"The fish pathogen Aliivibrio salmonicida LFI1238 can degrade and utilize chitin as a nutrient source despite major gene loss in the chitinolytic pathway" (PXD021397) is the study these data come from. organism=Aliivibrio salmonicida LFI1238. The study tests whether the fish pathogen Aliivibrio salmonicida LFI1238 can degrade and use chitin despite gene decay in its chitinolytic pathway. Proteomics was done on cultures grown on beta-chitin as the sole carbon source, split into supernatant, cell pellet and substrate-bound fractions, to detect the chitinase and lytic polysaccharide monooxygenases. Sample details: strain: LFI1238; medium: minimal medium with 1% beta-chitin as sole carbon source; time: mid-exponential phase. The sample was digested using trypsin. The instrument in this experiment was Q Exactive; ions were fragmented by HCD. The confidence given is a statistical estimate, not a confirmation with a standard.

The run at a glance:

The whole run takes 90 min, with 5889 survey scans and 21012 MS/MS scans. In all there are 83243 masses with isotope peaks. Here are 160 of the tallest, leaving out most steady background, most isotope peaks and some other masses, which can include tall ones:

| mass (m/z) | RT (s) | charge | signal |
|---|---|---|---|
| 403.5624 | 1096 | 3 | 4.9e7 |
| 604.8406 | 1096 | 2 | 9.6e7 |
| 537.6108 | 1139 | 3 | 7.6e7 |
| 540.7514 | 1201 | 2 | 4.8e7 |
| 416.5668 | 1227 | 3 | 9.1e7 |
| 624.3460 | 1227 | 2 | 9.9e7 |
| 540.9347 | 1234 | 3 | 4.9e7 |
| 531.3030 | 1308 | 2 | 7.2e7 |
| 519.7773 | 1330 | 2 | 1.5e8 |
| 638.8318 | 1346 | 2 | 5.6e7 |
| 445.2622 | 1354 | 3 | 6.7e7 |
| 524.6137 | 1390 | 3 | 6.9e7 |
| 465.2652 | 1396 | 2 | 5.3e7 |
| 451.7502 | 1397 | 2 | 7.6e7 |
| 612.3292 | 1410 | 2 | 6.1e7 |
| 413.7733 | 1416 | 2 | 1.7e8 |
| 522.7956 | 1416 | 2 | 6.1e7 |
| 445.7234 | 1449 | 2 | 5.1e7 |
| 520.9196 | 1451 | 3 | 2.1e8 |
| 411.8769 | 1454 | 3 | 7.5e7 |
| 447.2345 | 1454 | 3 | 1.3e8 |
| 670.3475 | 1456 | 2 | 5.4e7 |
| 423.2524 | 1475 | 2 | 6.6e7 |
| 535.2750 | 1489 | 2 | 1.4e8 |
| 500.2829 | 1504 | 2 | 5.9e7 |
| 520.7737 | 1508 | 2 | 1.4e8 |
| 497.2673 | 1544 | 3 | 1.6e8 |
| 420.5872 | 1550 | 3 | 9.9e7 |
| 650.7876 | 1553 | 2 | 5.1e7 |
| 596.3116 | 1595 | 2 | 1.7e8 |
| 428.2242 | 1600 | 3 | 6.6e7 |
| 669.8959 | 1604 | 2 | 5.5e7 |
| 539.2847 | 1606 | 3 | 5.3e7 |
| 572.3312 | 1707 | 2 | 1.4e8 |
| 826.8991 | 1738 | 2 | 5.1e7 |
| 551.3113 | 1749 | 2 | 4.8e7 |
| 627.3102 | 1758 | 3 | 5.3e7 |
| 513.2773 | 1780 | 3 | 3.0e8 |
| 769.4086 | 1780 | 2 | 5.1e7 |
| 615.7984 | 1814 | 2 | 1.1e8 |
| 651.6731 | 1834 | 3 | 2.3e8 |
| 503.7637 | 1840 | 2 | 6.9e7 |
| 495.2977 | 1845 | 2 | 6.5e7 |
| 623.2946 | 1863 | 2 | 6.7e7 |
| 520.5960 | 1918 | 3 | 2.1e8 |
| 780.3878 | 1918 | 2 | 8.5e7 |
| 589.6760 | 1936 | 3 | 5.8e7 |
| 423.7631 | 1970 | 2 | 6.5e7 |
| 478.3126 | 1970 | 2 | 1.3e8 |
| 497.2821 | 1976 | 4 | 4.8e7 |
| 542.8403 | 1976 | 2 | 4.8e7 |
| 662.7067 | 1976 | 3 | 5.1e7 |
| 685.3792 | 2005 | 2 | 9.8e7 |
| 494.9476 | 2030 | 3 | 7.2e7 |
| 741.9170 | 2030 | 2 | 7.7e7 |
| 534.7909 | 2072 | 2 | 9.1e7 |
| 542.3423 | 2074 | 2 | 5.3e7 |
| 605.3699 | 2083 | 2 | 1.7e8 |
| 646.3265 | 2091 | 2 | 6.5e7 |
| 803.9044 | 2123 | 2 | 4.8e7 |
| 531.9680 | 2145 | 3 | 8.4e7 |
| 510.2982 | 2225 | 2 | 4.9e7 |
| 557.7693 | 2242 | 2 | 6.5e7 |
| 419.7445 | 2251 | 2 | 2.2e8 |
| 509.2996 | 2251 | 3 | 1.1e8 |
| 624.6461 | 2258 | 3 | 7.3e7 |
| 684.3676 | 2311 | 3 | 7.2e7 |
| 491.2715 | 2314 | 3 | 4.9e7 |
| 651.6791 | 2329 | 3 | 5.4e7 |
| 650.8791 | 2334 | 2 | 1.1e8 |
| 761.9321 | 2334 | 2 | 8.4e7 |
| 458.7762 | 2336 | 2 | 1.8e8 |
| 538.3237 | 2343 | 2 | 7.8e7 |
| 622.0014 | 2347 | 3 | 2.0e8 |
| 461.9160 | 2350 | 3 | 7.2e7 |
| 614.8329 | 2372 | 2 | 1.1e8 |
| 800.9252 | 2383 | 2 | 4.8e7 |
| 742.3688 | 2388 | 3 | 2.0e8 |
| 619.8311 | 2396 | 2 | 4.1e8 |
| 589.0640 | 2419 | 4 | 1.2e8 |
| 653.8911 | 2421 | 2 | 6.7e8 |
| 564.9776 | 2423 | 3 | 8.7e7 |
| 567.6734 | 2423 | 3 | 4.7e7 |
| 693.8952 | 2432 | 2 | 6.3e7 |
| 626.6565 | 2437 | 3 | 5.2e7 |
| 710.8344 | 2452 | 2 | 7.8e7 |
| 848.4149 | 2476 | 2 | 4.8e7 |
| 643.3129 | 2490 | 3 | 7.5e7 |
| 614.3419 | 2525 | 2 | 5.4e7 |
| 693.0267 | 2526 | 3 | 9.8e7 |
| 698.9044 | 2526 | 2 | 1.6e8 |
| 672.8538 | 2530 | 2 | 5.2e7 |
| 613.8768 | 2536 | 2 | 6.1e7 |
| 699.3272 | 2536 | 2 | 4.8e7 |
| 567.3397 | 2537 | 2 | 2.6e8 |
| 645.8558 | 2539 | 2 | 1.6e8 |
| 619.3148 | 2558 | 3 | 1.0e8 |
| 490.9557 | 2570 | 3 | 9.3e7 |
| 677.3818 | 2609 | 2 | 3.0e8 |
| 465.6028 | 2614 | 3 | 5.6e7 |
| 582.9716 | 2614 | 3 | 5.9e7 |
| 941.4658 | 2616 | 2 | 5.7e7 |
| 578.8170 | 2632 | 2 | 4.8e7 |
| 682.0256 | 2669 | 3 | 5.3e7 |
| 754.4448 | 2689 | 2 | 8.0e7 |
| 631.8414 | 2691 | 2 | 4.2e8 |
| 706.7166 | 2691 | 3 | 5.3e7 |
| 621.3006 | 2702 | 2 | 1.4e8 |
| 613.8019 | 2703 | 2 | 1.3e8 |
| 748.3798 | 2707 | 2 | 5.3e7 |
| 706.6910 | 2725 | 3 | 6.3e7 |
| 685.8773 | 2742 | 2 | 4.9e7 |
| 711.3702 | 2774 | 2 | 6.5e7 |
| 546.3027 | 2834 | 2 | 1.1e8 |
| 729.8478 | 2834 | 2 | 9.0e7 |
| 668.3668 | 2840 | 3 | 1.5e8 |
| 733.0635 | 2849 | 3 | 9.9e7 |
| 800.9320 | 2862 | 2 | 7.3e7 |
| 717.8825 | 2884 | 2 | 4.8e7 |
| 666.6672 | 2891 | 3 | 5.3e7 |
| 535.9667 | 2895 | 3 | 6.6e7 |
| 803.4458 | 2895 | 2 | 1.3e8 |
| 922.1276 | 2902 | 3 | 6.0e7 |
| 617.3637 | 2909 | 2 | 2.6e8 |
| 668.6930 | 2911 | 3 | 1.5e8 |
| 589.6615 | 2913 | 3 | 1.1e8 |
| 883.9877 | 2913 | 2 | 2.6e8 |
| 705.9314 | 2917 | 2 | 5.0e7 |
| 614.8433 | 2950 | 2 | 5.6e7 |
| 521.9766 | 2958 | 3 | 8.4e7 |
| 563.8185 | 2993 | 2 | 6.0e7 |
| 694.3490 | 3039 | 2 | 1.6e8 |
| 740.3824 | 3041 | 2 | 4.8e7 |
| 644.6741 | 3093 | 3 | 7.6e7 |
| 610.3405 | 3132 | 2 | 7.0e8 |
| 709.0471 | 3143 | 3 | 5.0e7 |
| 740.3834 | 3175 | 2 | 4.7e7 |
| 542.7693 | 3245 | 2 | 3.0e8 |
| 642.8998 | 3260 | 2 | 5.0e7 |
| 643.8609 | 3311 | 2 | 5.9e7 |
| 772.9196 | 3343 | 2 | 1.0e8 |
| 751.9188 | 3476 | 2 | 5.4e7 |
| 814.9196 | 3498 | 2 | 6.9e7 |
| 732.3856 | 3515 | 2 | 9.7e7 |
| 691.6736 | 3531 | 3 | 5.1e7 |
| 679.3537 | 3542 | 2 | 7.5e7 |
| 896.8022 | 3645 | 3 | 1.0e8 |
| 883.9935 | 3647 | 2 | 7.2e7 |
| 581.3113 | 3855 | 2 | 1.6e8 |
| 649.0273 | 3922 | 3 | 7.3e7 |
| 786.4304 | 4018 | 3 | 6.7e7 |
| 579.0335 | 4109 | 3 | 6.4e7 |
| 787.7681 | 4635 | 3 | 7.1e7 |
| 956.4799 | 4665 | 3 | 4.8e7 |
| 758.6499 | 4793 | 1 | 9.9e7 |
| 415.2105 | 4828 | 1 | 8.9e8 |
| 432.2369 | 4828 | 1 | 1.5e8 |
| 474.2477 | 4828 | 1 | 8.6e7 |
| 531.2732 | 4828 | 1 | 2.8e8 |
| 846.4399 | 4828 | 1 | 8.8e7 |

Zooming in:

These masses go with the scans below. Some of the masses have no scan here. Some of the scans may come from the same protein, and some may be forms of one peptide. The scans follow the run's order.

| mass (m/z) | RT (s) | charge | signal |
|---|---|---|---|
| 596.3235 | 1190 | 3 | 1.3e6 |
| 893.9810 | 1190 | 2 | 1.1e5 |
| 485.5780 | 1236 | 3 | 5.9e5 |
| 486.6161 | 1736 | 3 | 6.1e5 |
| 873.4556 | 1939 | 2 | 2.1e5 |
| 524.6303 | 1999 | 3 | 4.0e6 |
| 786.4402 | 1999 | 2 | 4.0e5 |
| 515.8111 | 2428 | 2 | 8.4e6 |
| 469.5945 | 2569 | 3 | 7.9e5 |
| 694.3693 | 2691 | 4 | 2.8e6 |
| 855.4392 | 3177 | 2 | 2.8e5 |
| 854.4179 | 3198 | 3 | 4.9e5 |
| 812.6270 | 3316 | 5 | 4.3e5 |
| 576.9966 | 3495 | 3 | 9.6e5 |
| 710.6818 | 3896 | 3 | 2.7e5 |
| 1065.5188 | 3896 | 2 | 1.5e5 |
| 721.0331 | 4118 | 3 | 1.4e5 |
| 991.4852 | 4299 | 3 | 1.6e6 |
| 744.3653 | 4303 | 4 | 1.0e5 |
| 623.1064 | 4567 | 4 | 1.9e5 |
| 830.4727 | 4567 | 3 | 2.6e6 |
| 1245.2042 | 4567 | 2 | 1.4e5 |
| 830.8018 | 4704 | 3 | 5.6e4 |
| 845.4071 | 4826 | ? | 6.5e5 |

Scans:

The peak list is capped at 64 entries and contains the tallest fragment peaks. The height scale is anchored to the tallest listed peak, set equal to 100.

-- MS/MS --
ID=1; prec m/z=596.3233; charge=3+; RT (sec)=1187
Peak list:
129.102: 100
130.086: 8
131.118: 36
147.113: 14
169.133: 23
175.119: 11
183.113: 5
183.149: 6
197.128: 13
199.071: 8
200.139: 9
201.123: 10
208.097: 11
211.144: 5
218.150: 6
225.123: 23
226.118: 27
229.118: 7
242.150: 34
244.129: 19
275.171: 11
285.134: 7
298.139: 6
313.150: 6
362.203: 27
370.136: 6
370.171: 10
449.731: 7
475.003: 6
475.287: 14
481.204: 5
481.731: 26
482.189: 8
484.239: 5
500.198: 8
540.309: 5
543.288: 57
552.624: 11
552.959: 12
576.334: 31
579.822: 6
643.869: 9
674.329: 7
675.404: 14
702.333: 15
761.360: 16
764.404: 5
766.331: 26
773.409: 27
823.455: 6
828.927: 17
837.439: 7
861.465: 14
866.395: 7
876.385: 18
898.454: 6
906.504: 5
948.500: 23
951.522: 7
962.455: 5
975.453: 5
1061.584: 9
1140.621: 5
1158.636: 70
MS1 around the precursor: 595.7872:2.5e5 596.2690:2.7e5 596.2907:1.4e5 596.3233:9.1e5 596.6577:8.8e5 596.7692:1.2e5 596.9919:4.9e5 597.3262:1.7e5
Putative peptide: IQGSDKPLSGEVTISGAK
Confidence: very strong, 99%
Source protein: UDP-N-acetylglucosamine 1-carboxyvinyltransferase (murA, B6EMB5)
Fragment annotation: 129.102 -> y1-H2O, 130.086 -> y1-NH3, 147.113 -> y1, 200.139 -> y2-H2O, 201.123 -> y2-NH3, 218.150 -> y2, 225.123 -> b2-NH3, 242.150 -> b2, 275.171 -> y3, 362.203 -> y4, 475.287 -> y5, 484.239 -> internal-PLSGE, 576.334 -> y6, 579.822 -> y12++, 643.869 -> y13++, 675.404 -> y7, 764.404 -> y16-H2O++, 773.409 -> y16++, 828.927 -> y17-NH3++, 837.439 -> y17++, 861.465 -> y9, 948.500 -> y10, 1061.584 -> y11, 1140.621 -> y12-H2O, 1158.636 -> y12
Looks chimeric with: ESVDSMPGVDR [z=2] - 175.119 -> y1, 543.288 -> y5, 674.329 -> y6, 761.360 -> y7, 876.385 -> y8, 975.453 -> y9

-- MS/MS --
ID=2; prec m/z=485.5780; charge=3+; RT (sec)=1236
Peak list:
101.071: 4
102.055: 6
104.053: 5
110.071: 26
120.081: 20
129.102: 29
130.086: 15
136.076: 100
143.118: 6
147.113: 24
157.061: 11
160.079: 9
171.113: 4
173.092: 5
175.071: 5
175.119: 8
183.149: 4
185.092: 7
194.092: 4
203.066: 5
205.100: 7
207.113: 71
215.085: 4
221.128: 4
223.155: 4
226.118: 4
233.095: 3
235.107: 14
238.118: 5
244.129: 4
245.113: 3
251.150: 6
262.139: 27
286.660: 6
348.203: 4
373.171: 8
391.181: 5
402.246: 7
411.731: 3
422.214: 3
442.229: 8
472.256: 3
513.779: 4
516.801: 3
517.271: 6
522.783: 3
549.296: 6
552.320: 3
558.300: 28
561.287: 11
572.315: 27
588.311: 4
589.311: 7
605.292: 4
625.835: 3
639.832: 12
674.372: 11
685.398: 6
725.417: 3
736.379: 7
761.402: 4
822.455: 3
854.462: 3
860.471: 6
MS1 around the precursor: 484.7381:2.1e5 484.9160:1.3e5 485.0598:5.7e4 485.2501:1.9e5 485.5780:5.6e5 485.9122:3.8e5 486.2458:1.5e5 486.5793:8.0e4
Putative peptide: unidentified

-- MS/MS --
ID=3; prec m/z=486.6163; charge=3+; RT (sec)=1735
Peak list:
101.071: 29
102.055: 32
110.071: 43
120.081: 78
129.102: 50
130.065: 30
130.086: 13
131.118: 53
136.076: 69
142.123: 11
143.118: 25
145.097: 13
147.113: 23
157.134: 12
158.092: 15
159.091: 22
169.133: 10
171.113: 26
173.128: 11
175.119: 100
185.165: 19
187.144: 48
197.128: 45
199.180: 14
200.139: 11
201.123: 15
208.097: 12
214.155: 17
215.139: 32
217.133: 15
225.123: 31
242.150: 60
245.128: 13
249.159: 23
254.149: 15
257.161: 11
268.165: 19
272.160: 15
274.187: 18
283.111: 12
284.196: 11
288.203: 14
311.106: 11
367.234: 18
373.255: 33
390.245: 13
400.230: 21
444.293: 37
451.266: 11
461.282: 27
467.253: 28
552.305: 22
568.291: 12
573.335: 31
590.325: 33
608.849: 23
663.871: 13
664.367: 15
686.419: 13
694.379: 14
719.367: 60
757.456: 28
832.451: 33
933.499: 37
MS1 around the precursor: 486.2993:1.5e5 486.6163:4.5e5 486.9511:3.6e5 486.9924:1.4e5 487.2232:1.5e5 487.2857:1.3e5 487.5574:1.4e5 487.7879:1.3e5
Putative peptide: IQLGLTLEEASKR
Confidence: very strong, 99%
Source protein: DNA-binding protein (VSAL_II0763, B6ES33)
Fragment annotation: 101.071 -> Imm-Q, 102.055 -> Imm-E, 158.092 -> y1-NH3, 175.119 -> y1, 214.155 -> a2, 225.123 -> b2-NH3, 242.150 -> b2, 254.149 -> internal-GLT-H2O, 272.160 -> internal-GLT, 284.196 -> internal-LGL, 390.245 -> y3, 461.282 -> y4, 467.253 -> y8++, 552.305 -> y10++, 590.325 -> y5, 608.849 -> y11++, 663.871 -> y12-H2O++, 664.367 -> y12-NH3++, 719.367 -> y6, 832.451 -> y7, 933.499 -> y8

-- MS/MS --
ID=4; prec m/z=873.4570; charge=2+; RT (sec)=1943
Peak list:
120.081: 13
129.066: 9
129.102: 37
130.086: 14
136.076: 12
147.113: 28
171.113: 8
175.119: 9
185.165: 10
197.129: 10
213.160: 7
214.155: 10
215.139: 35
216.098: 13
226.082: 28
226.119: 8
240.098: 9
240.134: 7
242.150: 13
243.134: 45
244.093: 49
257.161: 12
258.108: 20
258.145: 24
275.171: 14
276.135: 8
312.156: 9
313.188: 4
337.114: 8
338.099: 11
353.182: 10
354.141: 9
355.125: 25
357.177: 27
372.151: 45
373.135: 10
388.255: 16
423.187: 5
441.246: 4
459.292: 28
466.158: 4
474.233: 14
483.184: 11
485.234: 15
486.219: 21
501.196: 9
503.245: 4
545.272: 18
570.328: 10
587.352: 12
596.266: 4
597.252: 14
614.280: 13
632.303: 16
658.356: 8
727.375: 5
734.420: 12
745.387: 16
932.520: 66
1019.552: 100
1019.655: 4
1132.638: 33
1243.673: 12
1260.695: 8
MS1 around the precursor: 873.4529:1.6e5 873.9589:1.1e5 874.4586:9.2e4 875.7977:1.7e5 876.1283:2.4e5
Putative peptide: IENEQISPTFQALQK
Confidence: very strong, 99%
Source protein: DNA-binding protein (VSAL_II0763, B6ES33)
Fragment annotation: 120.081 -> Imm-F, 129.102 -> y1-H2O, 130.086 -> y1-NH3, 147.113 -> y1, 214.155 -> internal-QI-CO, 215.139 -> a2, 216.098 -> internal-EN-CO, 226.082 -> internal-EN-H2O, 240.098 -> internal-EQ-H2O, 242.150 -> internal-QI, 243.134 -> b2, 244.093 -> internal-EN, 257.161 -> y2-H2O, 258.108 -> internal-EQ, 258.145 -> y2-NH3, 275.171 -> y2, 276.135 -> internal-FQ, 313.188 -> internal-QAL, 354.141 -> internal-NEQ-H2O, 355.125 -> internal-ENE-H2O, 357.177 -> b3, 372.151 -> internal-NEQ, 373.135 -> internal-ENE, 388.255 -> y3, 441.246 -> internal-QALQ, 459.292 -> y4, 474.233 -> internal-PTFQ, 485.234 -> internal-NEQI, 486.219 -> b4, 501.196 -> internal-ENEQ, 545.272 -> internal-PTFQA, 570.328 -> y5-NH3, 587.352 -> y5, 596.266 -> b5-H2O, 597.252 -> b5-NH3, 614.280 -> b5, 658.356 -> internal-PTFQAL, 734.420 -> y6, 932.520 -> y8, 1019.552 -> y9, 1132.638 -> y10, 1243.673 -> y11-NH3, 1260.695 -> y11

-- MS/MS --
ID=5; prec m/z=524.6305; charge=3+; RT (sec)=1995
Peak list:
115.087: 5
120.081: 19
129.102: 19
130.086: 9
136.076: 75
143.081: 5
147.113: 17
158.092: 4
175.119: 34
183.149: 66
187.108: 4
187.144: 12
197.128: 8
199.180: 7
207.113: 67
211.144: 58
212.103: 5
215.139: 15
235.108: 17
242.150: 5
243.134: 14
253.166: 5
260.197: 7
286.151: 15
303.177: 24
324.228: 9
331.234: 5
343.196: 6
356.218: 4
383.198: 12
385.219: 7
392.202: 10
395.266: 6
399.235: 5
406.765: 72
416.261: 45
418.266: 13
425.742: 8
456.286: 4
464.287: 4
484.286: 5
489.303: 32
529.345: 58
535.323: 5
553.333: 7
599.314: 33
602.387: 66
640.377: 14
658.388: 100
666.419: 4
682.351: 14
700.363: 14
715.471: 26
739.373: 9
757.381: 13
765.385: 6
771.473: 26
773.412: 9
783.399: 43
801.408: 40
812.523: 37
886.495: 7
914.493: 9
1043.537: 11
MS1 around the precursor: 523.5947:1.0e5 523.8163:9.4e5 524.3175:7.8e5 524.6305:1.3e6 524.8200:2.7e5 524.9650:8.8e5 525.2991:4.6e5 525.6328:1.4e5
Putative peptide: LRDVDTTIELLQR
Confidence: very strong, 99%
Source protein: UDP-N-acetylglucosamine 1-carboxyvinyltransferase (murA, B6EMB5)
Fragment annotation: 158.092 -> y1-NH3, 175.119 -> y1, 253.166 -> b2-NH3, 286.151 -> y2-NH3, 303.177 -> y2, 356.218 -> internal-IEL, 385.219 -> b3, 392.202 -> b7-H2O++, 399.235 -> y3-NH3, 416.261 -> y3, 484.286 -> b4, 529.345 -> y4, 599.314 -> b5, 640.377 -> y5-H2O, 658.388 -> y5, 682.351 -> b6-H2O, 700.363 -> b6, 771.473 -> y6, 773.412 -> a7, 783.399 -> b7-H2O, 801.408 -> b7, 886.495 -> a8, 914.493 -> b8, 1043.537 -> b9
Looks chimeric with: YAPLIASALK [z=2] - 147.113 -> y1, 235.108 -> b2, 260.197 -> y2, 331.234 -> y3, 418.266 -> y4, 489.303 -> y5, 602.387 -> y6, 715.471 -> y7, 812.523 -> y8

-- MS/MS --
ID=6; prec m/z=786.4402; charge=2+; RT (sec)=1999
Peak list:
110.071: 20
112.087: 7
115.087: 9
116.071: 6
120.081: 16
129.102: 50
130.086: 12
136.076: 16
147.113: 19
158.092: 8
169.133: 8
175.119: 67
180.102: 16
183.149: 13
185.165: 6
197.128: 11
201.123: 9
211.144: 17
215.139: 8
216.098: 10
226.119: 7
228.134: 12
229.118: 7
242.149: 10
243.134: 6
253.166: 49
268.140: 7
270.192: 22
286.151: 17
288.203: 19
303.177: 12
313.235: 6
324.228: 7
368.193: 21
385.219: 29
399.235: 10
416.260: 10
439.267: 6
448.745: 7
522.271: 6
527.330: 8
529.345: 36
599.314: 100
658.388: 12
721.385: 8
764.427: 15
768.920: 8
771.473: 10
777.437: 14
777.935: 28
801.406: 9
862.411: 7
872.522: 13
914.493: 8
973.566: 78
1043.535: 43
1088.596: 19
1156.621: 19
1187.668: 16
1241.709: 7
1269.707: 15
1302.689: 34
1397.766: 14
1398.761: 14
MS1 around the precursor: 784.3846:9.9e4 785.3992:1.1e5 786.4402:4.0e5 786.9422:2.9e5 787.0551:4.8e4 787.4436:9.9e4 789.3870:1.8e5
Same neutral mass as scan 5, at another charge and at about the same time. The peaks in common include scan 5's b8, b9, y1, y2, y3, y4, y5 and y6.
Putative peptide: LRDVDTTIELLQR
Confidence: very strong, 99%
Source protein: UDP-N-acetylglucosamine 1-carboxyvinyltransferase (murA, B6EMB5)
Fragment annotation: 112.087 -> Imm-R-NH3, 158.092 -> y1-NH3, 175.119 -> y1, 197.128 -> internal-TI-H2O, 215.139 -> internal-TI, 242.149 -> internal-LQ, 243.134 -> internal-IE, 253.166 -> b2-NH3, 270.192 -> b2, 286.151 -> y2-NH3, 303.177 -> y2, 368.193 -> b3-NH3, 385.219 -> b3, 399.235 -> y3-NH3, 416.260 -> y3, 448.745 -> b8-H2O++, 522.271 -> b9++, 529.345 -> y4, 599.314 -> b5, 658.388 -> y5, 721.385 -> y12-NH3++, 771.473 -> y6, 777.437 -> precursor-H2O++, 777.935 -> precursor-NH3++, 801.406 -> b7, 872.522 -> y7, 914.493 -> b8, 973.566 -> y8, 1043.535 -> b9, 1088.596 -> y9, 1156.621 -> b10, 1187.668 -> y10, 1241.709 -> a11, 1269.707 -> b11, 1302.689 -> y11, 1397.766 -> b12, 1398.761 -> b12 M+1

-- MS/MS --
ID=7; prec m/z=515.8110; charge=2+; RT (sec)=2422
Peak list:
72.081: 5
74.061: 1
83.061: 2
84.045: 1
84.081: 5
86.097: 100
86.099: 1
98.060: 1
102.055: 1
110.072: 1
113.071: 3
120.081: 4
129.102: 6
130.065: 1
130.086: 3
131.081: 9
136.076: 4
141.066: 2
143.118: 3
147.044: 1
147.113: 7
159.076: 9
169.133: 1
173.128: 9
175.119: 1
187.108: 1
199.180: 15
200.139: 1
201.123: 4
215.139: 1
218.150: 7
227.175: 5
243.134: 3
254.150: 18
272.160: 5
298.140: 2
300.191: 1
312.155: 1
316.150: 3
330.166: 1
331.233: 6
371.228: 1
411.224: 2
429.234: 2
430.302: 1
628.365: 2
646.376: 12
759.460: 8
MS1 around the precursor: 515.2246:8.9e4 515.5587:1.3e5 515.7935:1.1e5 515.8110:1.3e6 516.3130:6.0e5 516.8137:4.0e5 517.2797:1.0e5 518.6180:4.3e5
Putative peptide: ASLLESVLAK
Confidence: very strong, 99%
Source protein: UDP-N-acetylglucosamine 1-carboxyvinyltransferase (murA, B6EMB5)
Fragment annotation: 72.081 -> Imm-V, 84.045 -> Imm-E-H2O, 84.081 -> Imm-K-NH3, 86.097 -> Imm-L/I, 102.055 -> Imm-E, 129.102 -> y1-H2O, 130.086 -> y1-NH3, 131.081 -> a2, 141.066 -> b2-H2O, 147.113 -> y1, 159.076 -> b2, 187.108 -> internal-SV, 199.180 -> internal-LL-CO, 200.139 -> y2-H2O, 201.123 -> y2-NH3, 215.139 -> internal-LE-CO, 218.150 -> y2, 227.175 -> internal-LL, 243.134 -> internal-LE, 254.150 -> b3-H2O, 272.160 -> b3, 298.140 -> internal-ESV-H2O, 300.191 -> internal-SVL, 312.155 -> internal-LES-H2O, 316.150 -> internal-ESV, 330.166 -> internal-LES, 331.233 -> y3, 371.228 -> y7-H2O++, 429.234 -> internal-LESV, 430.302 -> y4, 628.365 -> y6-H2O, 646.376 -> y6, 759.460 -> y7

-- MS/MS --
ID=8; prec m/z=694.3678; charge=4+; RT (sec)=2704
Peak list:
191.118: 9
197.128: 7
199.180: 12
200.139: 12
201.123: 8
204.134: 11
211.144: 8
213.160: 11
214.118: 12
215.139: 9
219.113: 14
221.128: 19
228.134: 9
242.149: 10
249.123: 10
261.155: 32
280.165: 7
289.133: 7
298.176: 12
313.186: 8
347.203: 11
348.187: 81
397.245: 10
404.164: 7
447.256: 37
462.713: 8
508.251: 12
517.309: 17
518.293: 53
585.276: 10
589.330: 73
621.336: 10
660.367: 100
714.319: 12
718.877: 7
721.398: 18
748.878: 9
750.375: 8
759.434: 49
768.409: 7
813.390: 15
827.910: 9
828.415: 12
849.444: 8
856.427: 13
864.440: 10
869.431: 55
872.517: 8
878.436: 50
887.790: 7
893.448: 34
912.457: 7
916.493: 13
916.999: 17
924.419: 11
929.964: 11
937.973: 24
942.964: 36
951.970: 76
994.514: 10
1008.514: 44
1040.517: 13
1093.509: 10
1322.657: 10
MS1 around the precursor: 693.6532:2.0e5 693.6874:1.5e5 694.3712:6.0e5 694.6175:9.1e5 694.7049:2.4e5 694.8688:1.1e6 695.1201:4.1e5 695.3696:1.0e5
Putative peptide: LGGGYHEVVADRIETGTFLVAAAVSGGK
Confidence: very strong, 99%
Source protein: UDP-N-acetylglucosamine 1-carboxyvinyltransferase (murA, B6EMB5)
Fragment annotation: 200.139 -> a3, 204.134 -> y2, 213.160 -> internal-LV, 214.118 -> internal-AAA, 228.134 -> b3, 242.149 -> internal-VAA, 261.155 -> y3, 313.186 -> internal-VAAA, 348.187 -> y4, 447.256 -> y5, 518.293 -> y6, 585.276 -> b6, 589.330 -> y7, 660.367 -> y8, 714.319 -> b7, 748.878 -> b14++, 759.434 -> y9, 813.390 -> b8, 827.910 -> b16++, 828.415 -> b16++ M+1, 869.431 -> b17-H2O++, 872.517 -> y10, 878.436 -> b17++, 887.790 -> y27+++, 912.457 -> b9, 942.964 -> b18-H2O++, 951.970 -> b18++, 1008.514 -> b19++
Looks chimeric with: FTPSLVITKEDVELGFER [z=3] - 249.123 -> b2, 508.251 -> y4, 621.336 -> y5, 750.375 -> y6, 849.444 -> y7, 1093.509 -> y9, 1322.657 -> y11

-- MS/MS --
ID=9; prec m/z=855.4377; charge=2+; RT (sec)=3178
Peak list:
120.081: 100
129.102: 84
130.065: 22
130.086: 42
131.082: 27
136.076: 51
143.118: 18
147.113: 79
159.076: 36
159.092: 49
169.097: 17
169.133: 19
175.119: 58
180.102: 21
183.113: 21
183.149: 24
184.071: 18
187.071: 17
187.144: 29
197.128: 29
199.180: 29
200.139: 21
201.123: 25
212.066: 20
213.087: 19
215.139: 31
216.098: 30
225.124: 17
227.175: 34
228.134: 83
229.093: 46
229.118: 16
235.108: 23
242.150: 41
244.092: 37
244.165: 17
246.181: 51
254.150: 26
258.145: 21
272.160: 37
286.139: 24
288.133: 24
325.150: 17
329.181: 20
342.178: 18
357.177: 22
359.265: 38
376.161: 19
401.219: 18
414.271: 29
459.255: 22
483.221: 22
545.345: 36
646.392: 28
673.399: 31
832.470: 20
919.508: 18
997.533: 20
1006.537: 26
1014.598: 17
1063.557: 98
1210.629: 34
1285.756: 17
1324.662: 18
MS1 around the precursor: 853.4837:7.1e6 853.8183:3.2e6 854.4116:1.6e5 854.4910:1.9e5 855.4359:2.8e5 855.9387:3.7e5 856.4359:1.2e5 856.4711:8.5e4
Putative peptide: SAINNFGSSWTWLVK
Confidence: very strong, 99%
Source protein: Superoxide dismutase (sodB, B6ENP9)
Fragment annotation: 120.081 -> Imm-F, 129.102 -> y1-H2O, 130.086 -> y1-NH3, 131.082 -> a2, 147.113 -> y1, 159.076 -> b2, 159.092 -> Imm-W, 244.165 -> a3, 246.181 -> y2, 254.150 -> b3-H2O, 272.160 -> b3, 342.178 -> internal-INN, 359.265 -> y3, 376.161 -> internal-NNF, 401.219 -> internal-TWL, 483.221 -> b5-NH3, 545.345 -> y4, 646.392 -> y5, 832.470 -> y6, 919.508 -> y7, 1006.537 -> y8, 1063.557 -> y9, 1210.629 -> y10, 1324.662 -> y11

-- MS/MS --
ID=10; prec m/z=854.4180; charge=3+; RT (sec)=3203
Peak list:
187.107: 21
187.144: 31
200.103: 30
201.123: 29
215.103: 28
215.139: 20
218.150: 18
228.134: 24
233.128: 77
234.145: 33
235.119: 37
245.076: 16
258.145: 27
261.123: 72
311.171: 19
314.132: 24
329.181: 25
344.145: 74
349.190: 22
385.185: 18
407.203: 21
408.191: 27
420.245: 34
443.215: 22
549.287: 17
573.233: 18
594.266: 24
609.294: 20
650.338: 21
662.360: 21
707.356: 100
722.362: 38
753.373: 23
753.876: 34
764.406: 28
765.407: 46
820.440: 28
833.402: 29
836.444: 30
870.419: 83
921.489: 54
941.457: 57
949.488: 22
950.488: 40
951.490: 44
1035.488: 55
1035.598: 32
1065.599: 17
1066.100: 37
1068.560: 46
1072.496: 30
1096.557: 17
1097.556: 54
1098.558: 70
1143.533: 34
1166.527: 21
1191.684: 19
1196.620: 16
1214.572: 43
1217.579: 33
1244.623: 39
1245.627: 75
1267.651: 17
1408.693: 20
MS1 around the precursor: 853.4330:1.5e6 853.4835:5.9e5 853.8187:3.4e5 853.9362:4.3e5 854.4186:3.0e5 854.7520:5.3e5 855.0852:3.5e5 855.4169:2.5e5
Putative peptide: TAPHPAFPTDMQAQFTLLNMMAK
Confidence: very strong, 99%
Source protein: UDP-N-acetylglucosamine 1-carboxyvinyltransferase (murA, B6EMB5)
Fragment annotation: 201.123 -> y2-NH3, 218.150 -> y2, 314.132 -> internal-PTD, 349.190 -> y3, 407.203 -> b4, 573.233 -> internal-PTDMQ, 707.356 -> y6, 722.362 -> b7, 820.440 -> y7, 921.489 -> y8, 1035.488 -> b10, 1068.560 -> y9, 1166.527 -> b11, 1196.620 -> y10, 1267.651 -> y11

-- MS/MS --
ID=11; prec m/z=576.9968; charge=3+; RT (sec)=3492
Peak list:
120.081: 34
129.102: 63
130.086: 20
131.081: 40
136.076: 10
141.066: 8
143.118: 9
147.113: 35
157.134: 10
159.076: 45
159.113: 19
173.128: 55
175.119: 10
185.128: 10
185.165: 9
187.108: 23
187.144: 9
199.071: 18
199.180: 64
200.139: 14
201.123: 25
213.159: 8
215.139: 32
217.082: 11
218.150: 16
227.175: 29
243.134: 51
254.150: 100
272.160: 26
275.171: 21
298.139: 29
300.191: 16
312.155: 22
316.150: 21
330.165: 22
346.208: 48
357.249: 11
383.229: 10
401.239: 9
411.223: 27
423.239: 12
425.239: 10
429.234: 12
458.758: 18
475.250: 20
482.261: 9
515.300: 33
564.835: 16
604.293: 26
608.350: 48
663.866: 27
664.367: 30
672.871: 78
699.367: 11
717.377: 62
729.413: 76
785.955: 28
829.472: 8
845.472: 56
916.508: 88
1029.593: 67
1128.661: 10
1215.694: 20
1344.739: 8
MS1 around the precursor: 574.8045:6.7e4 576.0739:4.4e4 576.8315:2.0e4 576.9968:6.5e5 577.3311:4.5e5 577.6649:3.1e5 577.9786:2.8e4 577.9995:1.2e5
Compared with scan 7, this peptide measures about 698.36 Da heavier. Recurring here: scan 7's b2, b3, y1 and y2. Shifted by that mass: scan 7's y3 to 1029.593 (y10 here), y4 to 1128.661 (y11 here), y6 to 1344.739 (y13 here).
Putative peptide: ASLLESVLAKLEEAGAK
Confidence: very strong, 99%
Source protein: UDP-N-acetylglucosamine 1-carboxyvinyltransferase (murA, B6EMB5)
Fragment annotation: 129.102 -> y1-H2O, 130.086 -> y1-NH3, 131.081 -> a2, 141.066 -> b2-H2O, 147.113 -> y1, 157.134 -> internal-LA-CO, 159.076 -> b2, 159.113 -> internal-SV-CO, 185.128 -> internal-LA, 185.165 -> internal-VL-CO, 187.108 -> internal-SV, 199.071 -> internal-ES-H2O, 199.180 -> internal-LL-CO, 200.139 -> y2-H2O, 201.123 -> y2-NH3, 213.159 -> internal-VL, 215.139 -> internal-LE-CO, 217.082 -> internal-ES, 218.150 -> y2, 227.175 -> internal-LL, 243.134 -> internal-LE, 254.150 -> b3-H2O, 272.160 -> b3, 275.171 -> y3, 298.139 -> internal-ESV-H2O, 300.191 -> internal-SVL, 312.155 -> internal-LES-H2O, 316.150 -> internal-ESV, 330.165 -> internal-LES, 346.208 -> y4, 423.239 -> y8++, 429.234 -> internal-LESV, 458.758 -> y9++, 475.250 -> y5, 515.300 -> y10++, 564.835 -> y11++, 604.293 -> y6, 608.350 -> y12++, 663.866 -> y13-H2O++, 664.367 -> y13-H2O++ M+1, 672.871 -> y13++, 699.367 -> y7-H2O, 717.377 -> y7, 729.413 -> y14++, 785.955 -> y15++, 829.472 -> y16++, 845.472 -> y8, 916.508 -> y9, 1029.593 -> y10, 1128.661 -> y11, 1215.694 -> y12, 1344.739 -> y13

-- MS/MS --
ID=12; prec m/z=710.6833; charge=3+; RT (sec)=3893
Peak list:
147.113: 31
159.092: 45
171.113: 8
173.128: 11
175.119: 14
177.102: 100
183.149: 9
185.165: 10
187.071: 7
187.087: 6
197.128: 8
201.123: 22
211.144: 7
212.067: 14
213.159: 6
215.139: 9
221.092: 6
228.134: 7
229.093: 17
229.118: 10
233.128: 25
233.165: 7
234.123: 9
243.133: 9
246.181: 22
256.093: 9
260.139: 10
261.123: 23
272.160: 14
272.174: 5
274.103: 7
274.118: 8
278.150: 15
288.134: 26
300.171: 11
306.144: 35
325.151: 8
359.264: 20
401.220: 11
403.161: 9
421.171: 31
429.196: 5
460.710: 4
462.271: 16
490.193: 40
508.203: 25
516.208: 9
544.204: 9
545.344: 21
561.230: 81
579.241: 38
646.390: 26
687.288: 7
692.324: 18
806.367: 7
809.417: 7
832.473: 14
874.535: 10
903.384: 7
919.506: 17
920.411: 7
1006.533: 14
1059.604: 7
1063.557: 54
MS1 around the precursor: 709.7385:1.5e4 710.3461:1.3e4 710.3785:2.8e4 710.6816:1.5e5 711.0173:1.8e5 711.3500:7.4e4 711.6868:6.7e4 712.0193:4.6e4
Against scan 9, the neutral mass is about 420.17 Da heavier. Recurring here: that scan's y2, y3, y4, y5, y6, y7, y8 and y9. Moved by the same mass: that scan's b2 to 579.241 (b5 here), b3 to 692.324 (b6 here).
Putative peptide: (+57.02)-FTDSAINNFGSSWTWLVK
Confidence: moderate, 75%
Alternatives: anything else, very weak, 25%
Source protein: Superoxide dismutase (sodB, B6ENP9), if the peptide is right
Fragment annotation: 147.113 -> y1, 159.092 -> Imm-W, 177.102 -> a1, 185.165 -> internal-LV-CO, 213.159 -> internal-LV, 228.134 -> internal-IN, 229.093 -> internal-NN, 246.181 -> y2, 256.093 -> internal-DSA-H2O, 272.160 -> internal-SAI, 272.174 -> internal-WL-CO, 274.103 -> internal-DSA, 274.118 -> internal-SW, 278.150 -> a2, 288.134 -> b2-H2O, 300.171 -> internal-WL, 306.144 -> b2, 359.264 -> y3, 401.220 -> internal-TWL, 403.161 -> b3-H2O, 421.171 -> b3, 490.193 -> b4-H2O, 508.203 -> b4, 545.344 -> y4, 561.230 -> b5-H2O, 579.241 -> b5, 646.390 -> y5, 692.324 -> b6, 806.367 -> b7, 832.473 -> y6, 903.384 -> b8-NH3, 919.506 -> y7, 920.411 -> b8, 1006.533 -> y8, 1063.557 -> y9

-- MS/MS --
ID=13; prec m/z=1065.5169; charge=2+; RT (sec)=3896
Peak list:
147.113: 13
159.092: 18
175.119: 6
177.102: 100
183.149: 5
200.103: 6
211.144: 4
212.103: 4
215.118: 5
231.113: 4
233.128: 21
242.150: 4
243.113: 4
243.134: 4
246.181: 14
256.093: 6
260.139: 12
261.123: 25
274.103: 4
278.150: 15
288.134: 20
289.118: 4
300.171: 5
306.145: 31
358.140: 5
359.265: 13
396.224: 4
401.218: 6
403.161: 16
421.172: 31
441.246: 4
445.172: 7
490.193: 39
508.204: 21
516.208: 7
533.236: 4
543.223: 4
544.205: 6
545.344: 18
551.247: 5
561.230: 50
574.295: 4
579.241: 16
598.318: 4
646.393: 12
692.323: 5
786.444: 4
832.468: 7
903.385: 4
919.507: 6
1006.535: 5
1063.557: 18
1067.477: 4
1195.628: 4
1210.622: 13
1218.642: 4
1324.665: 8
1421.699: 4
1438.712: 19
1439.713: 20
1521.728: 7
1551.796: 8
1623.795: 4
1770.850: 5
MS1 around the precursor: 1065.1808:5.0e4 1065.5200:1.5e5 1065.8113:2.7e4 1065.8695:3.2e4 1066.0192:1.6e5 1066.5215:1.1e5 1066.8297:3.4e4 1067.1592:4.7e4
Against scan 9, this peptide measures about 420.16 Da heavier. The peaks in common include that scan's y4, y5, y6, y7, y8, y9, y10 and y11. Shifted by that mass: that scan's b2 to 579.241 (b5 here), b3 to 692.323 (b6 here).
Putative peptide: (+57.02)-FTDSAINNFGSSWTWLVK
Confidence: moderate, 75%
Alternatives: anything else, very weak, 25%
Source protein: Superoxide dismutase (sodB, B6ENP9), if the peptide is right
Fragment annotation: 147.113 -> y1, 159.092 -> Imm-W, 177.102 -> a1, 246.181 -> y2, 256.093 -> internal-DSA-H2O, 274.103 -> internal-DSA, 278.150 -> a2, 288.134 -> b2-H2O, 300.171 -> internal-WL, 306.145 -> b2, 359.265 -> y3, 401.218 -> internal-TWL, 403.161 -> b3-H2O, 421.172 -> b3, 490.193 -> b4-H2O, 508.204 -> b4, 545.344 -> y4, 551.247 -> a5, 561.230 -> b5-H2O, 579.241 -> b5, 646.393 -> y5, 692.323 -> b6, 832.468 -> y6, 903.385 -> b8-NH3, 919.507 -> y7, 1006.535 -> y8, 1063.557 -> y9, 1067.477 -> b9, 1210.622 -> y10, 1324.665 -> y11, 1438.712 -> y12, 1439.713 -> y12 M+1, 1551.796 -> y13

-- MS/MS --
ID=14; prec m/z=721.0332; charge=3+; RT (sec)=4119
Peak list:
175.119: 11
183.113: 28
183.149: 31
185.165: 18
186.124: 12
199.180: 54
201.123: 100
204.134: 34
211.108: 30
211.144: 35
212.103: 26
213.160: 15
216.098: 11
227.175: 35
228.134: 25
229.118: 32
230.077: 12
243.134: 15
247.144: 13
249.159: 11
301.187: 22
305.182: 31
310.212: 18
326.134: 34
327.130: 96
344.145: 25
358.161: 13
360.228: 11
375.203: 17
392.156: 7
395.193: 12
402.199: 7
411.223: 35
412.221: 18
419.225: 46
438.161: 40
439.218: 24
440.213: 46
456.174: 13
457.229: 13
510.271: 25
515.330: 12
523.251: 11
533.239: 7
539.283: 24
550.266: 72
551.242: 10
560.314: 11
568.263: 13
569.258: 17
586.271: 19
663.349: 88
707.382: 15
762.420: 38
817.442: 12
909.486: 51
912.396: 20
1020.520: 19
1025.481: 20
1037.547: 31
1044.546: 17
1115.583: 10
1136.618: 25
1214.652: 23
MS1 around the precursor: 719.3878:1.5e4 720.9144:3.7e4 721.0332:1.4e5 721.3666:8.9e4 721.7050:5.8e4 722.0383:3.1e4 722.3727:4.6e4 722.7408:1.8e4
Putative peptide: EVDIEPNDIVQFVIMNTGK
Confidence: very strong, 99%
Source protein: Exported protein (VSAL_II0713, B6ERY3)
Fragment annotation: 185.165 -> internal-IV-CO, 186.124 -> y2-H2O, 201.123 -> a2, 204.134 -> y2, 211.108 -> b2-H2O, 212.103 -> internal-PN, 213.160 -> internal-IV, 216.098 -> internal-NT, 228.134 -> internal-VQ, 229.118 -> b2, 230.077 -> internal-ND, 243.134 -> internal-IE, 247.144 -> internal-FV, 305.182 -> y3, 326.134 -> b3-H2O, 327.130 -> internal-PND, 344.145 -> b3, 358.161 -> internal-DIE, 360.228 -> internal-FVI, 375.203 -> internal-VQF, 402.199 -> y4-NH3, 419.225 -> y4, 439.218 -> b4-H2O, 440.213 -> internal-PNDI, 456.174 -> internal-EPND, 457.229 -> b4, 510.271 -> y9-H2O++, 533.239 -> y5-NH3, 539.283 -> internal-PNDIV, 550.266 -> y5, 568.263 -> b5-H2O, 586.271 -> b5, 663.349 -> y6, 762.420 -> y7, 909.486 -> y8, 912.396 -> b8, 1020.520 -> y9-NH3, 1025.481 -> b9, 1037.547 -> y9, 1136.618 -> y10

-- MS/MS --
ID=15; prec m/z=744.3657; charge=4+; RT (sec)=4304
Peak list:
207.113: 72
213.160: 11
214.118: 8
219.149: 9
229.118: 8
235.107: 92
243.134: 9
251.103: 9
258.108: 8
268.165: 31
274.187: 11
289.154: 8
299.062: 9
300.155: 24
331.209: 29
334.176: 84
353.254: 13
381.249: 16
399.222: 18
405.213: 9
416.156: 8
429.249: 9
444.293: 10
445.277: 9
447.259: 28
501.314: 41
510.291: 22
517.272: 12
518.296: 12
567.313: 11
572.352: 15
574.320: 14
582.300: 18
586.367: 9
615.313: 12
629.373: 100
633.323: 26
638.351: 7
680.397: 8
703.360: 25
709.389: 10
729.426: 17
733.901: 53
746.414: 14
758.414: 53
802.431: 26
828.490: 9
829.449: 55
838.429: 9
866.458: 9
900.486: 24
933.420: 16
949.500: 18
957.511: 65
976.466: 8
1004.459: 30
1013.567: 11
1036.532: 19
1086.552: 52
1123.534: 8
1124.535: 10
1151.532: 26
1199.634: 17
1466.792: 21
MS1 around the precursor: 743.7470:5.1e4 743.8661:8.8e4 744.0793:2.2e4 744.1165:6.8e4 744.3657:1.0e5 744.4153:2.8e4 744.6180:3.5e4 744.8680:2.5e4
Putative peptide: NVRPDYMGAFWSLVNWSFVEENLAK selected as M+2
Confidence: moderate, 80%
Alternatives: NVRPDYMGAFWSLVN(+0.98)WSFVEENLAK selected as M+1, very weak, 5%
Source protein: Superoxide dismutase (sodB, B6ENP9)
Fragment annotation (best match): 214.118 -> b2, 445.277 -> y4, 574.320 -> y5, 582.300 -> b5, 703.360 -> y6, 802.431 -> y7, 933.420 -> b8, 949.500 -> y8, 976.466 -> a9, 1004.459 -> b9, 1036.532 -> y9, 1123.534 -> a10, 1124.535 -> a10 M+1, 1151.532 -> b10

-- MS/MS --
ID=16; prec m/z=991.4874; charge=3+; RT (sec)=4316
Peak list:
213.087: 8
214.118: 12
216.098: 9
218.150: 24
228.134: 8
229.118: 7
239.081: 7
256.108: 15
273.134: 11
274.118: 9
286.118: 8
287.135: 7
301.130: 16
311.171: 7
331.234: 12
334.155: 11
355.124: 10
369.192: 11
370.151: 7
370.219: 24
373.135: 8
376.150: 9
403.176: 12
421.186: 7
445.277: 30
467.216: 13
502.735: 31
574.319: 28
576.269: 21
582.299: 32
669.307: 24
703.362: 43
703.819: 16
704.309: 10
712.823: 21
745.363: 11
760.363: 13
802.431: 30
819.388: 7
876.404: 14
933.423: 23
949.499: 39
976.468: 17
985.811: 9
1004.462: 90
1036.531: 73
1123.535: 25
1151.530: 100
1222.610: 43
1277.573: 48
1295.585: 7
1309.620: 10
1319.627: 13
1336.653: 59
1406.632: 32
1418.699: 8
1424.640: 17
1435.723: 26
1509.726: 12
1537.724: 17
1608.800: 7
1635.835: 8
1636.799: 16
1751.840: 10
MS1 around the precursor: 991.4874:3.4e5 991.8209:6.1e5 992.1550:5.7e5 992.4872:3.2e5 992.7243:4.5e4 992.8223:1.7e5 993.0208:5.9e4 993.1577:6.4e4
Putative peptide: NVRPDYMGAFWSLVNWSFVEENLAK
Confidence: very strong, 99%
Source protein: Superoxide dismutase (sodB, B6ENP9)
Fragment annotation: 213.087 -> internal-PD, 214.118 -> b2, 218.150 -> y2, 228.134 -> internal-NL, 229.118 -> internal-VE, 256.108 -> internal-WS-H2O, 273.134 -> internal-NW-CO, 274.118 -> internal-WS, 301.130 -> internal-NW, 331.234 -> y3, 334.155 -> internal-FW, 355.124 -> internal-EEN-H2O, 370.219 -> b3, 373.135 -> internal-EEN, 376.150 -> internal-PDY, 403.176 -> internal-FWS-H2O, 421.186 -> internal-FWS, 445.277 -> y4, 467.216 -> b8++, 502.735 -> b9++, 574.319 -> y5, 576.269 -> b10++, 582.299 -> b5, 669.307 -> b11++, 703.362 -> y6, 703.819 -> b12-H2O++, 704.309 -> b12-NH3++, 712.823 -> b12++, 745.363 -> b6, 760.363 -> b13-H2O++, 802.431 -> y7, 876.404 -> b7, 933.423 -> b8, 949.499 -> y8, 976.468 -> a9, 985.811 -> precursor-NH3+++, 1004.462 -> b9, 1036.531 -> y9, 1123.535 -> a10, 1151.530 -> b10, 1222.610 -> y10, 1319.627 -> y11-NH3, 1336.653 -> y11, 1406.632 -> b12-H2O, 1418.699 -> y12-NH3, 1424.640 -> b12, 1435.723 -> y12, 1509.726 -> a13, 1537.724 -> b13, 1608.800 -> a14, 1635.835 -> y14, 1636.799 -> b14

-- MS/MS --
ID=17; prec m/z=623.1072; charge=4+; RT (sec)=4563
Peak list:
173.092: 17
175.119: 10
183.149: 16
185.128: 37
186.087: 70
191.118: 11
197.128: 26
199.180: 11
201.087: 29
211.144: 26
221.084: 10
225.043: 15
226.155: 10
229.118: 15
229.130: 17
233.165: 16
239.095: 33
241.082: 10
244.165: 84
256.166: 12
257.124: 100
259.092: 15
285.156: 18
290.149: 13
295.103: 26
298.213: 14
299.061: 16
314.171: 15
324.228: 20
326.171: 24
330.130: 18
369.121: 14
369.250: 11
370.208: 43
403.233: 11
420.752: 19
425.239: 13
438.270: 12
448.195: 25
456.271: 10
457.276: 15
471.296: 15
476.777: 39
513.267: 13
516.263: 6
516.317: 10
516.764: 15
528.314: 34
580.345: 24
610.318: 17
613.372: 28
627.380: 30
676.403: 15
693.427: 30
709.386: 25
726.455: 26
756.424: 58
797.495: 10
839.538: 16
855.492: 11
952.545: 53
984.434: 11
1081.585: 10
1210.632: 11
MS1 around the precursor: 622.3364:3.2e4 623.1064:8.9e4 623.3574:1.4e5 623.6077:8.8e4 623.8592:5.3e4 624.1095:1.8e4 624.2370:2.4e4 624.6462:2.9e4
Putative peptide: NAALPILFAALLAEEPVEVANVPK
Confidence: very strong, 99%
Source protein: UDP-N-acetylglucosamine 1-carboxyvinyltransferase (murA, B6EMB5)
Fragment annotation: 173.092 -> internal-AE-CO, 183.149 -> internal-LP-CO, 185.128 -> internal-AL, 186.087 -> b2, 197.128 -> internal-PV, 201.087 -> internal-AE, 211.144 -> internal-LP, 226.155 -> y2-H2O, 229.118 -> internal-VE, 229.130 -> a3, 241.082 -> internal-EE-H2O, 244.165 -> y2, 256.166 -> internal-AAL, 257.124 -> b3, 259.092 -> internal-EE, 285.156 -> internal-VAN, 290.149 -> internal-FAA, 298.213 -> internal-ALL, 314.171 -> internal-LAE, 324.228 -> internal-LPI, 326.171 -> internal-EPV, 330.130 -> internal-AEE, 369.250 -> internal-AALL, 370.208 -> b4, 403.233 -> internal-LFAA, 425.239 -> internal-PVEV, 457.276 -> y4, 471.296 -> internal-PILF, 476.777 -> y9++, 528.314 -> y5, 580.345 -> b6, 610.318 -> internal-PVEVAN, 613.372 -> internal-PILFAA, 627.380 -> y6, 676.403 -> b7-NH3, 693.427 -> b7, 756.424 -> y7, 855.492 -> y8, 952.545 -> y9, 1081.585 -> y10, 1210.632 -> y11

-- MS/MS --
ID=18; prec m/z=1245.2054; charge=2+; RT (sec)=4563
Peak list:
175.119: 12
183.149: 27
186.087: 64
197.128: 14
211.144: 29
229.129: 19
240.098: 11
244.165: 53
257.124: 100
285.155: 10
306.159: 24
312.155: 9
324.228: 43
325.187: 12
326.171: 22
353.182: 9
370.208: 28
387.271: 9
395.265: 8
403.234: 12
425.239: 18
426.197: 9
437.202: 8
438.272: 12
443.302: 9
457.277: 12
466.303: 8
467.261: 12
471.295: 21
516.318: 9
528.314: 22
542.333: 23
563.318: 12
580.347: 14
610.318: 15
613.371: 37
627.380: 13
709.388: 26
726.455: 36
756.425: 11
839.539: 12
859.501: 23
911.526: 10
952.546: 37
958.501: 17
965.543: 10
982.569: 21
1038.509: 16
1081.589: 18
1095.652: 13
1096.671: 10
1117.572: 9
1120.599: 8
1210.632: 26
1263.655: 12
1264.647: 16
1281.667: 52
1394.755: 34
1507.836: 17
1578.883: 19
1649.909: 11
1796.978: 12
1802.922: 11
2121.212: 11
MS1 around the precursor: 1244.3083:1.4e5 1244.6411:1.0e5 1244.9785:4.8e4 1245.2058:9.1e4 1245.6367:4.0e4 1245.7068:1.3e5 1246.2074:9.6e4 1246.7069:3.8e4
The same neutral mass as scan 17, at another charge and at about the same time. Shared peaks include that scan's y2, y4, y5, y6, y7, y9, y10 and y11.
Putative peptide: NAALPILFAALLAEEPVEVANVPK
Confidence: very strong, 99%
Source protein: UDP-N-acetylglucosamine 1-carboxyvinyltransferase (murA, B6EMB5)
Fragment annotation: 183.149 -> internal-LP-CO, 186.087 -> b2, 197.128 -> internal-PV, 211.144 -> internal-LP, 229.129 -> a3, 240.098 -> b3-NH3, 244.165 -> y2, 257.124 -> b3, 285.155 -> internal-VAN, 324.228 -> internal-LPI, 326.171 -> internal-EPV, 353.182 -> b4-NH3, 370.208 -> b4, 395.265 -> internal-ALPI, 403.234 -> internal-LFAA, 425.239 -> internal-PVEV, 457.277 -> y4, 467.261 -> b5, 471.295 -> internal-PILF, 528.314 -> y5, 542.333 -> internal-PILFA, 563.318 -> b6-NH3, 580.347 -> b6, 610.318 -> internal-PVEVAN, 613.371 -> internal-PILFAA, 627.380 -> y6, 756.425 -> y7, 911.526 -> b9, 952.546 -> y9, 965.543 -> b10-NH3, 982.569 -> b10, 1081.589 -> y10, 1095.652 -> b11, 1210.632 -> y11, 1263.655 -> y12-H2O, 1264.647 -> y12-NH3, 1281.667 -> y12, 1394.755 -> y13, 1507.836 -> y14, 1578.883 -> y15, 1649.909 -> y16, 1796.978 -> y17

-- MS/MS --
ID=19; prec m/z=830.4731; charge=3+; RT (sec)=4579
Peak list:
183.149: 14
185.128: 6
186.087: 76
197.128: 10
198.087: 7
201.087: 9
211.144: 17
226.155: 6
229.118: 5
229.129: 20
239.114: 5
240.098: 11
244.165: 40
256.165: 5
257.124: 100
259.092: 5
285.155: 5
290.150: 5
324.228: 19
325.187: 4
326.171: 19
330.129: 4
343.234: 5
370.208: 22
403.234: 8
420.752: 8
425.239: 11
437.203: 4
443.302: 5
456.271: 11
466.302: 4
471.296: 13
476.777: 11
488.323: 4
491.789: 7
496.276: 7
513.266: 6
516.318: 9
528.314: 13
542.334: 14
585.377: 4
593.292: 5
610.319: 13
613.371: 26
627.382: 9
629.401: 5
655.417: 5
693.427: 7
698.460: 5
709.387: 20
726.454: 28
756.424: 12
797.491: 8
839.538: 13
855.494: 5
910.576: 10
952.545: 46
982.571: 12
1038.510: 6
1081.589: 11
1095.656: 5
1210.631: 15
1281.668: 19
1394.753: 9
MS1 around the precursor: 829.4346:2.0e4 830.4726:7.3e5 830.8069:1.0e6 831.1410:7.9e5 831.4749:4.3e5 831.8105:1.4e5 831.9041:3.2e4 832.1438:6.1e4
Same neutral mass as scan 18, at another charge and at about the same time. Recurring here: that scan's y5, y6, y7, y9, y10, y11, y12 and y13.
Putative peptide: NAALPILFAALLAEEPVEVANVPK
Confidence: very strong, 99%
Source protein: UDP-N-acetylglucosamine 1-carboxyvinyltransferase (murA, B6EMB5)
Fragment annotation: 183.149 -> internal-LP-CO, 185.128 -> internal-AL, 186.087 -> b2, 197.128 -> internal-PV, 201.087 -> internal-AE, 211.144 -> internal-LP, 226.155 -> y2-H2O, 229.118 -> internal-VE, 229.129 -> a3, 239.114 -> b3-H2O, 240.098 -> b3-NH3, 244.165 -> y2, 256.165 -> internal-AAL, 257.124 -> b3, 259.092 -> internal-EE, 285.155 -> internal-VAN, 290.150 -> internal-FAA, 324.228 -> internal-LPI, 326.171 -> internal-EPV, 330.129 -> internal-AEE, 343.234 -> y3, 370.208 -> b4, 403.234 -> internal-LFAA, 425.239 -> internal-PVEV, 471.296 -> internal-PILF, 476.777 -> y9++, 496.276 -> internal-PVEVA, 528.314 -> y5, 542.334 -> internal-PILFA, 610.319 -> internal-PVEVAN, 613.371 -> internal-PILFAA, 627.382 -> y6, 693.427 -> b7, 756.424 -> y7, 855.494 -> y8, 952.545 -> y9, 982.571 -> b10, 1081.589 -> y10, 1095.656 -> b11, 1210.631 -> y11, 1281.668 -> y12, 1394.753 -> y13

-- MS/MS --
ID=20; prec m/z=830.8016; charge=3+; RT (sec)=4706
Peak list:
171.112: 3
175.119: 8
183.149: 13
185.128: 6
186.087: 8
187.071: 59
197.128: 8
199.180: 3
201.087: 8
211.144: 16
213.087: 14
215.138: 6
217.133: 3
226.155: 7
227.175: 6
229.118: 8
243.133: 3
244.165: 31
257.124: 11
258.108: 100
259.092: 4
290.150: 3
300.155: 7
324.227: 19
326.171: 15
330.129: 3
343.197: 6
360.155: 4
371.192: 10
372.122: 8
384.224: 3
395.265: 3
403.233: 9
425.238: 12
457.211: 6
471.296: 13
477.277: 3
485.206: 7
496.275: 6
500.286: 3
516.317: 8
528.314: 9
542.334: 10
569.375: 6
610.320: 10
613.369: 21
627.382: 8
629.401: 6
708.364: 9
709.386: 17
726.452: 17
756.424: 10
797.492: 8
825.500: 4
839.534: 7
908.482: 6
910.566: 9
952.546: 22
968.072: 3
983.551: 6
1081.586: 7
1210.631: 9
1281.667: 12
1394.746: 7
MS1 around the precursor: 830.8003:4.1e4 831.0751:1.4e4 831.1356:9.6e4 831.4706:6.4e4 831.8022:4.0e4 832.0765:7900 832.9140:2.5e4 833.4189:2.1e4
Against scan 17, the neutral mass is about 0.98 Da heavier. The peaks in common include scan 17's y2, y5, y6, y7, y9, y10 and y11. Shifted by that mass: scan 17's b2 to 187.071, b3 to 258.108, b4 to 371.192.
Putative peptide: N(+0.98)AALPILFAALLAEEPVEVANVPK
Confidence: strong, 90%
Source protein: UDP-N-acetylglucosamine 1-carboxyvinyltransferase (murA, B6EMB5)
Fragment annotation: 171.112 -> internal-VA, 183.149 -> internal-LP-CO, 185.128 -> internal-AL, 186.087 -> internal-AN, 187.071 -> b2, 197.128 -> internal-PV, 199.180 -> internal-IL-CO, 201.087 -> internal-AE, 211.144 -> internal-LP, 226.155 -> y2-H2O, 227.175 -> internal-IL, 229.118 -> internal-VE, 244.165 -> y2, 258.108 -> b3, 259.092 -> internal-EE, 290.150 -> internal-FAA, 300.155 -> internal-EVA, 324.227 -> internal-LPI, 326.171 -> internal-EPV, 330.129 -> internal-AEE, 343.197 -> a4, 371.192 -> b4, 384.224 -> internal-VANV, 395.265 -> internal-ALPI, 403.233 -> internal-LFAA, 425.238 -> internal-PVEV, 471.296 -> internal-PILF, 496.275 -> internal-PVEVA, 528.314 -> y5, 542.334 -> internal-PILFA, 610.320 -> internal-PVEVAN, 613.369 -> internal-PILFAA, 627.382 -> y6, 756.424 -> y7, 952.546 -> y9, 983.551 -> b10, 1081.586 -> y10, 1210.631 -> y11, 1281.667 -> y12, 1394.746 -> y13

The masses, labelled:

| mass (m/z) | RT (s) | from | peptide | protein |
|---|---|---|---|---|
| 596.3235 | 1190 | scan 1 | IQGSDKPLSGEVTISGAK | murA |
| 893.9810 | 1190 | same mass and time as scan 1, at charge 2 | IQGSDKPLSGEVTISGAK | murA |
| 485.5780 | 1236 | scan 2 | unknown | - |
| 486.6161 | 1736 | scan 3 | IQLGLTLEEASKR | DNA-binding protein (B6ES33) |
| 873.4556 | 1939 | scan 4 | IENEQISPTFQALQK | DNA-binding protein (B6ES33) |
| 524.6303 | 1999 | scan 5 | LRDVDTTIELLQR | murA |
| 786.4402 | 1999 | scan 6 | LRDVDTTIELLQR | murA |
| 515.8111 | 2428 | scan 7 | ASLLESVLAK | murA |
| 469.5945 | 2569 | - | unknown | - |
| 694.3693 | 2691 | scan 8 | LGGGYHEVVADRIETGTFLVAAAVSGGK | murA |
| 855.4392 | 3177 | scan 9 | SAINNFGSSWTWLVK | sodB |
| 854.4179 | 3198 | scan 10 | TAPHPAFPTDMQAQFTLLNMMAK | murA |
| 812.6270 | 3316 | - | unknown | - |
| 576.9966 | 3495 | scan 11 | ASLLESVLAKLEEAGAK | murA |
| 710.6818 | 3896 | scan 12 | (+57.02)-FTDSAINNFGSSWTWLVK (uncertain) | sodB, if the peptide is right |
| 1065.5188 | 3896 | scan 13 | (+57.02)-FTDSAINNFGSSWTWLVK (uncertain) | sodB, if the peptide is right |
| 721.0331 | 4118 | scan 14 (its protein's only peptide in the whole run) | EVDIEPNDIVQFVIMNTGK | Exported protein (B6ERY3) (rests on one peptide) |
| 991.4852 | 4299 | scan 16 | NVRPDYMGAFWSLVNWSFVEENLAK | sodB |
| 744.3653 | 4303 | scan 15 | NVRPDYMGAFWSLVNWSFVEENLAK selected as M+2 (uncertain) | sodB |
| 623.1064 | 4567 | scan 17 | NAALPILFAALLAEEPVEVANVPK | murA |
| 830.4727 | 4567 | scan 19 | NAALPILFAALLAEEPVEVANVPK | murA |
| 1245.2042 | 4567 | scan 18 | NAALPILFAALLAEEPVEVANVPK | murA |
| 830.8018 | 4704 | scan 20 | N(+0.98)AALPILFAALLAEEPVEVANVPK | murA |
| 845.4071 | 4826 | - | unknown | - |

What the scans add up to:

- Scans 1, 5, 6, 7, 8, 10, 11, 17, 18, 19 and 20: 7 peptides of UDP-N-acetylglucosamine 1-carboxyvinyltransferase (murA, B6EMB5). These scans cover residues 6-60, 222-249, 257-273 and 297-319 of its 422 residues.
- Scans 3 and 4: 2 peptides of DNA-binding protein (VSAL_II0763, B6ES33). These scans cover residues 45-57 and 68-82 of its 215 residues.
- Scans 9, 15 and 16: 2 peptides of Superoxide dismutase (sodB, B6ENP9). These scans cover residues 114-128 and 170-194 of its 194 residues. Scans 12 and 13 may belong here too.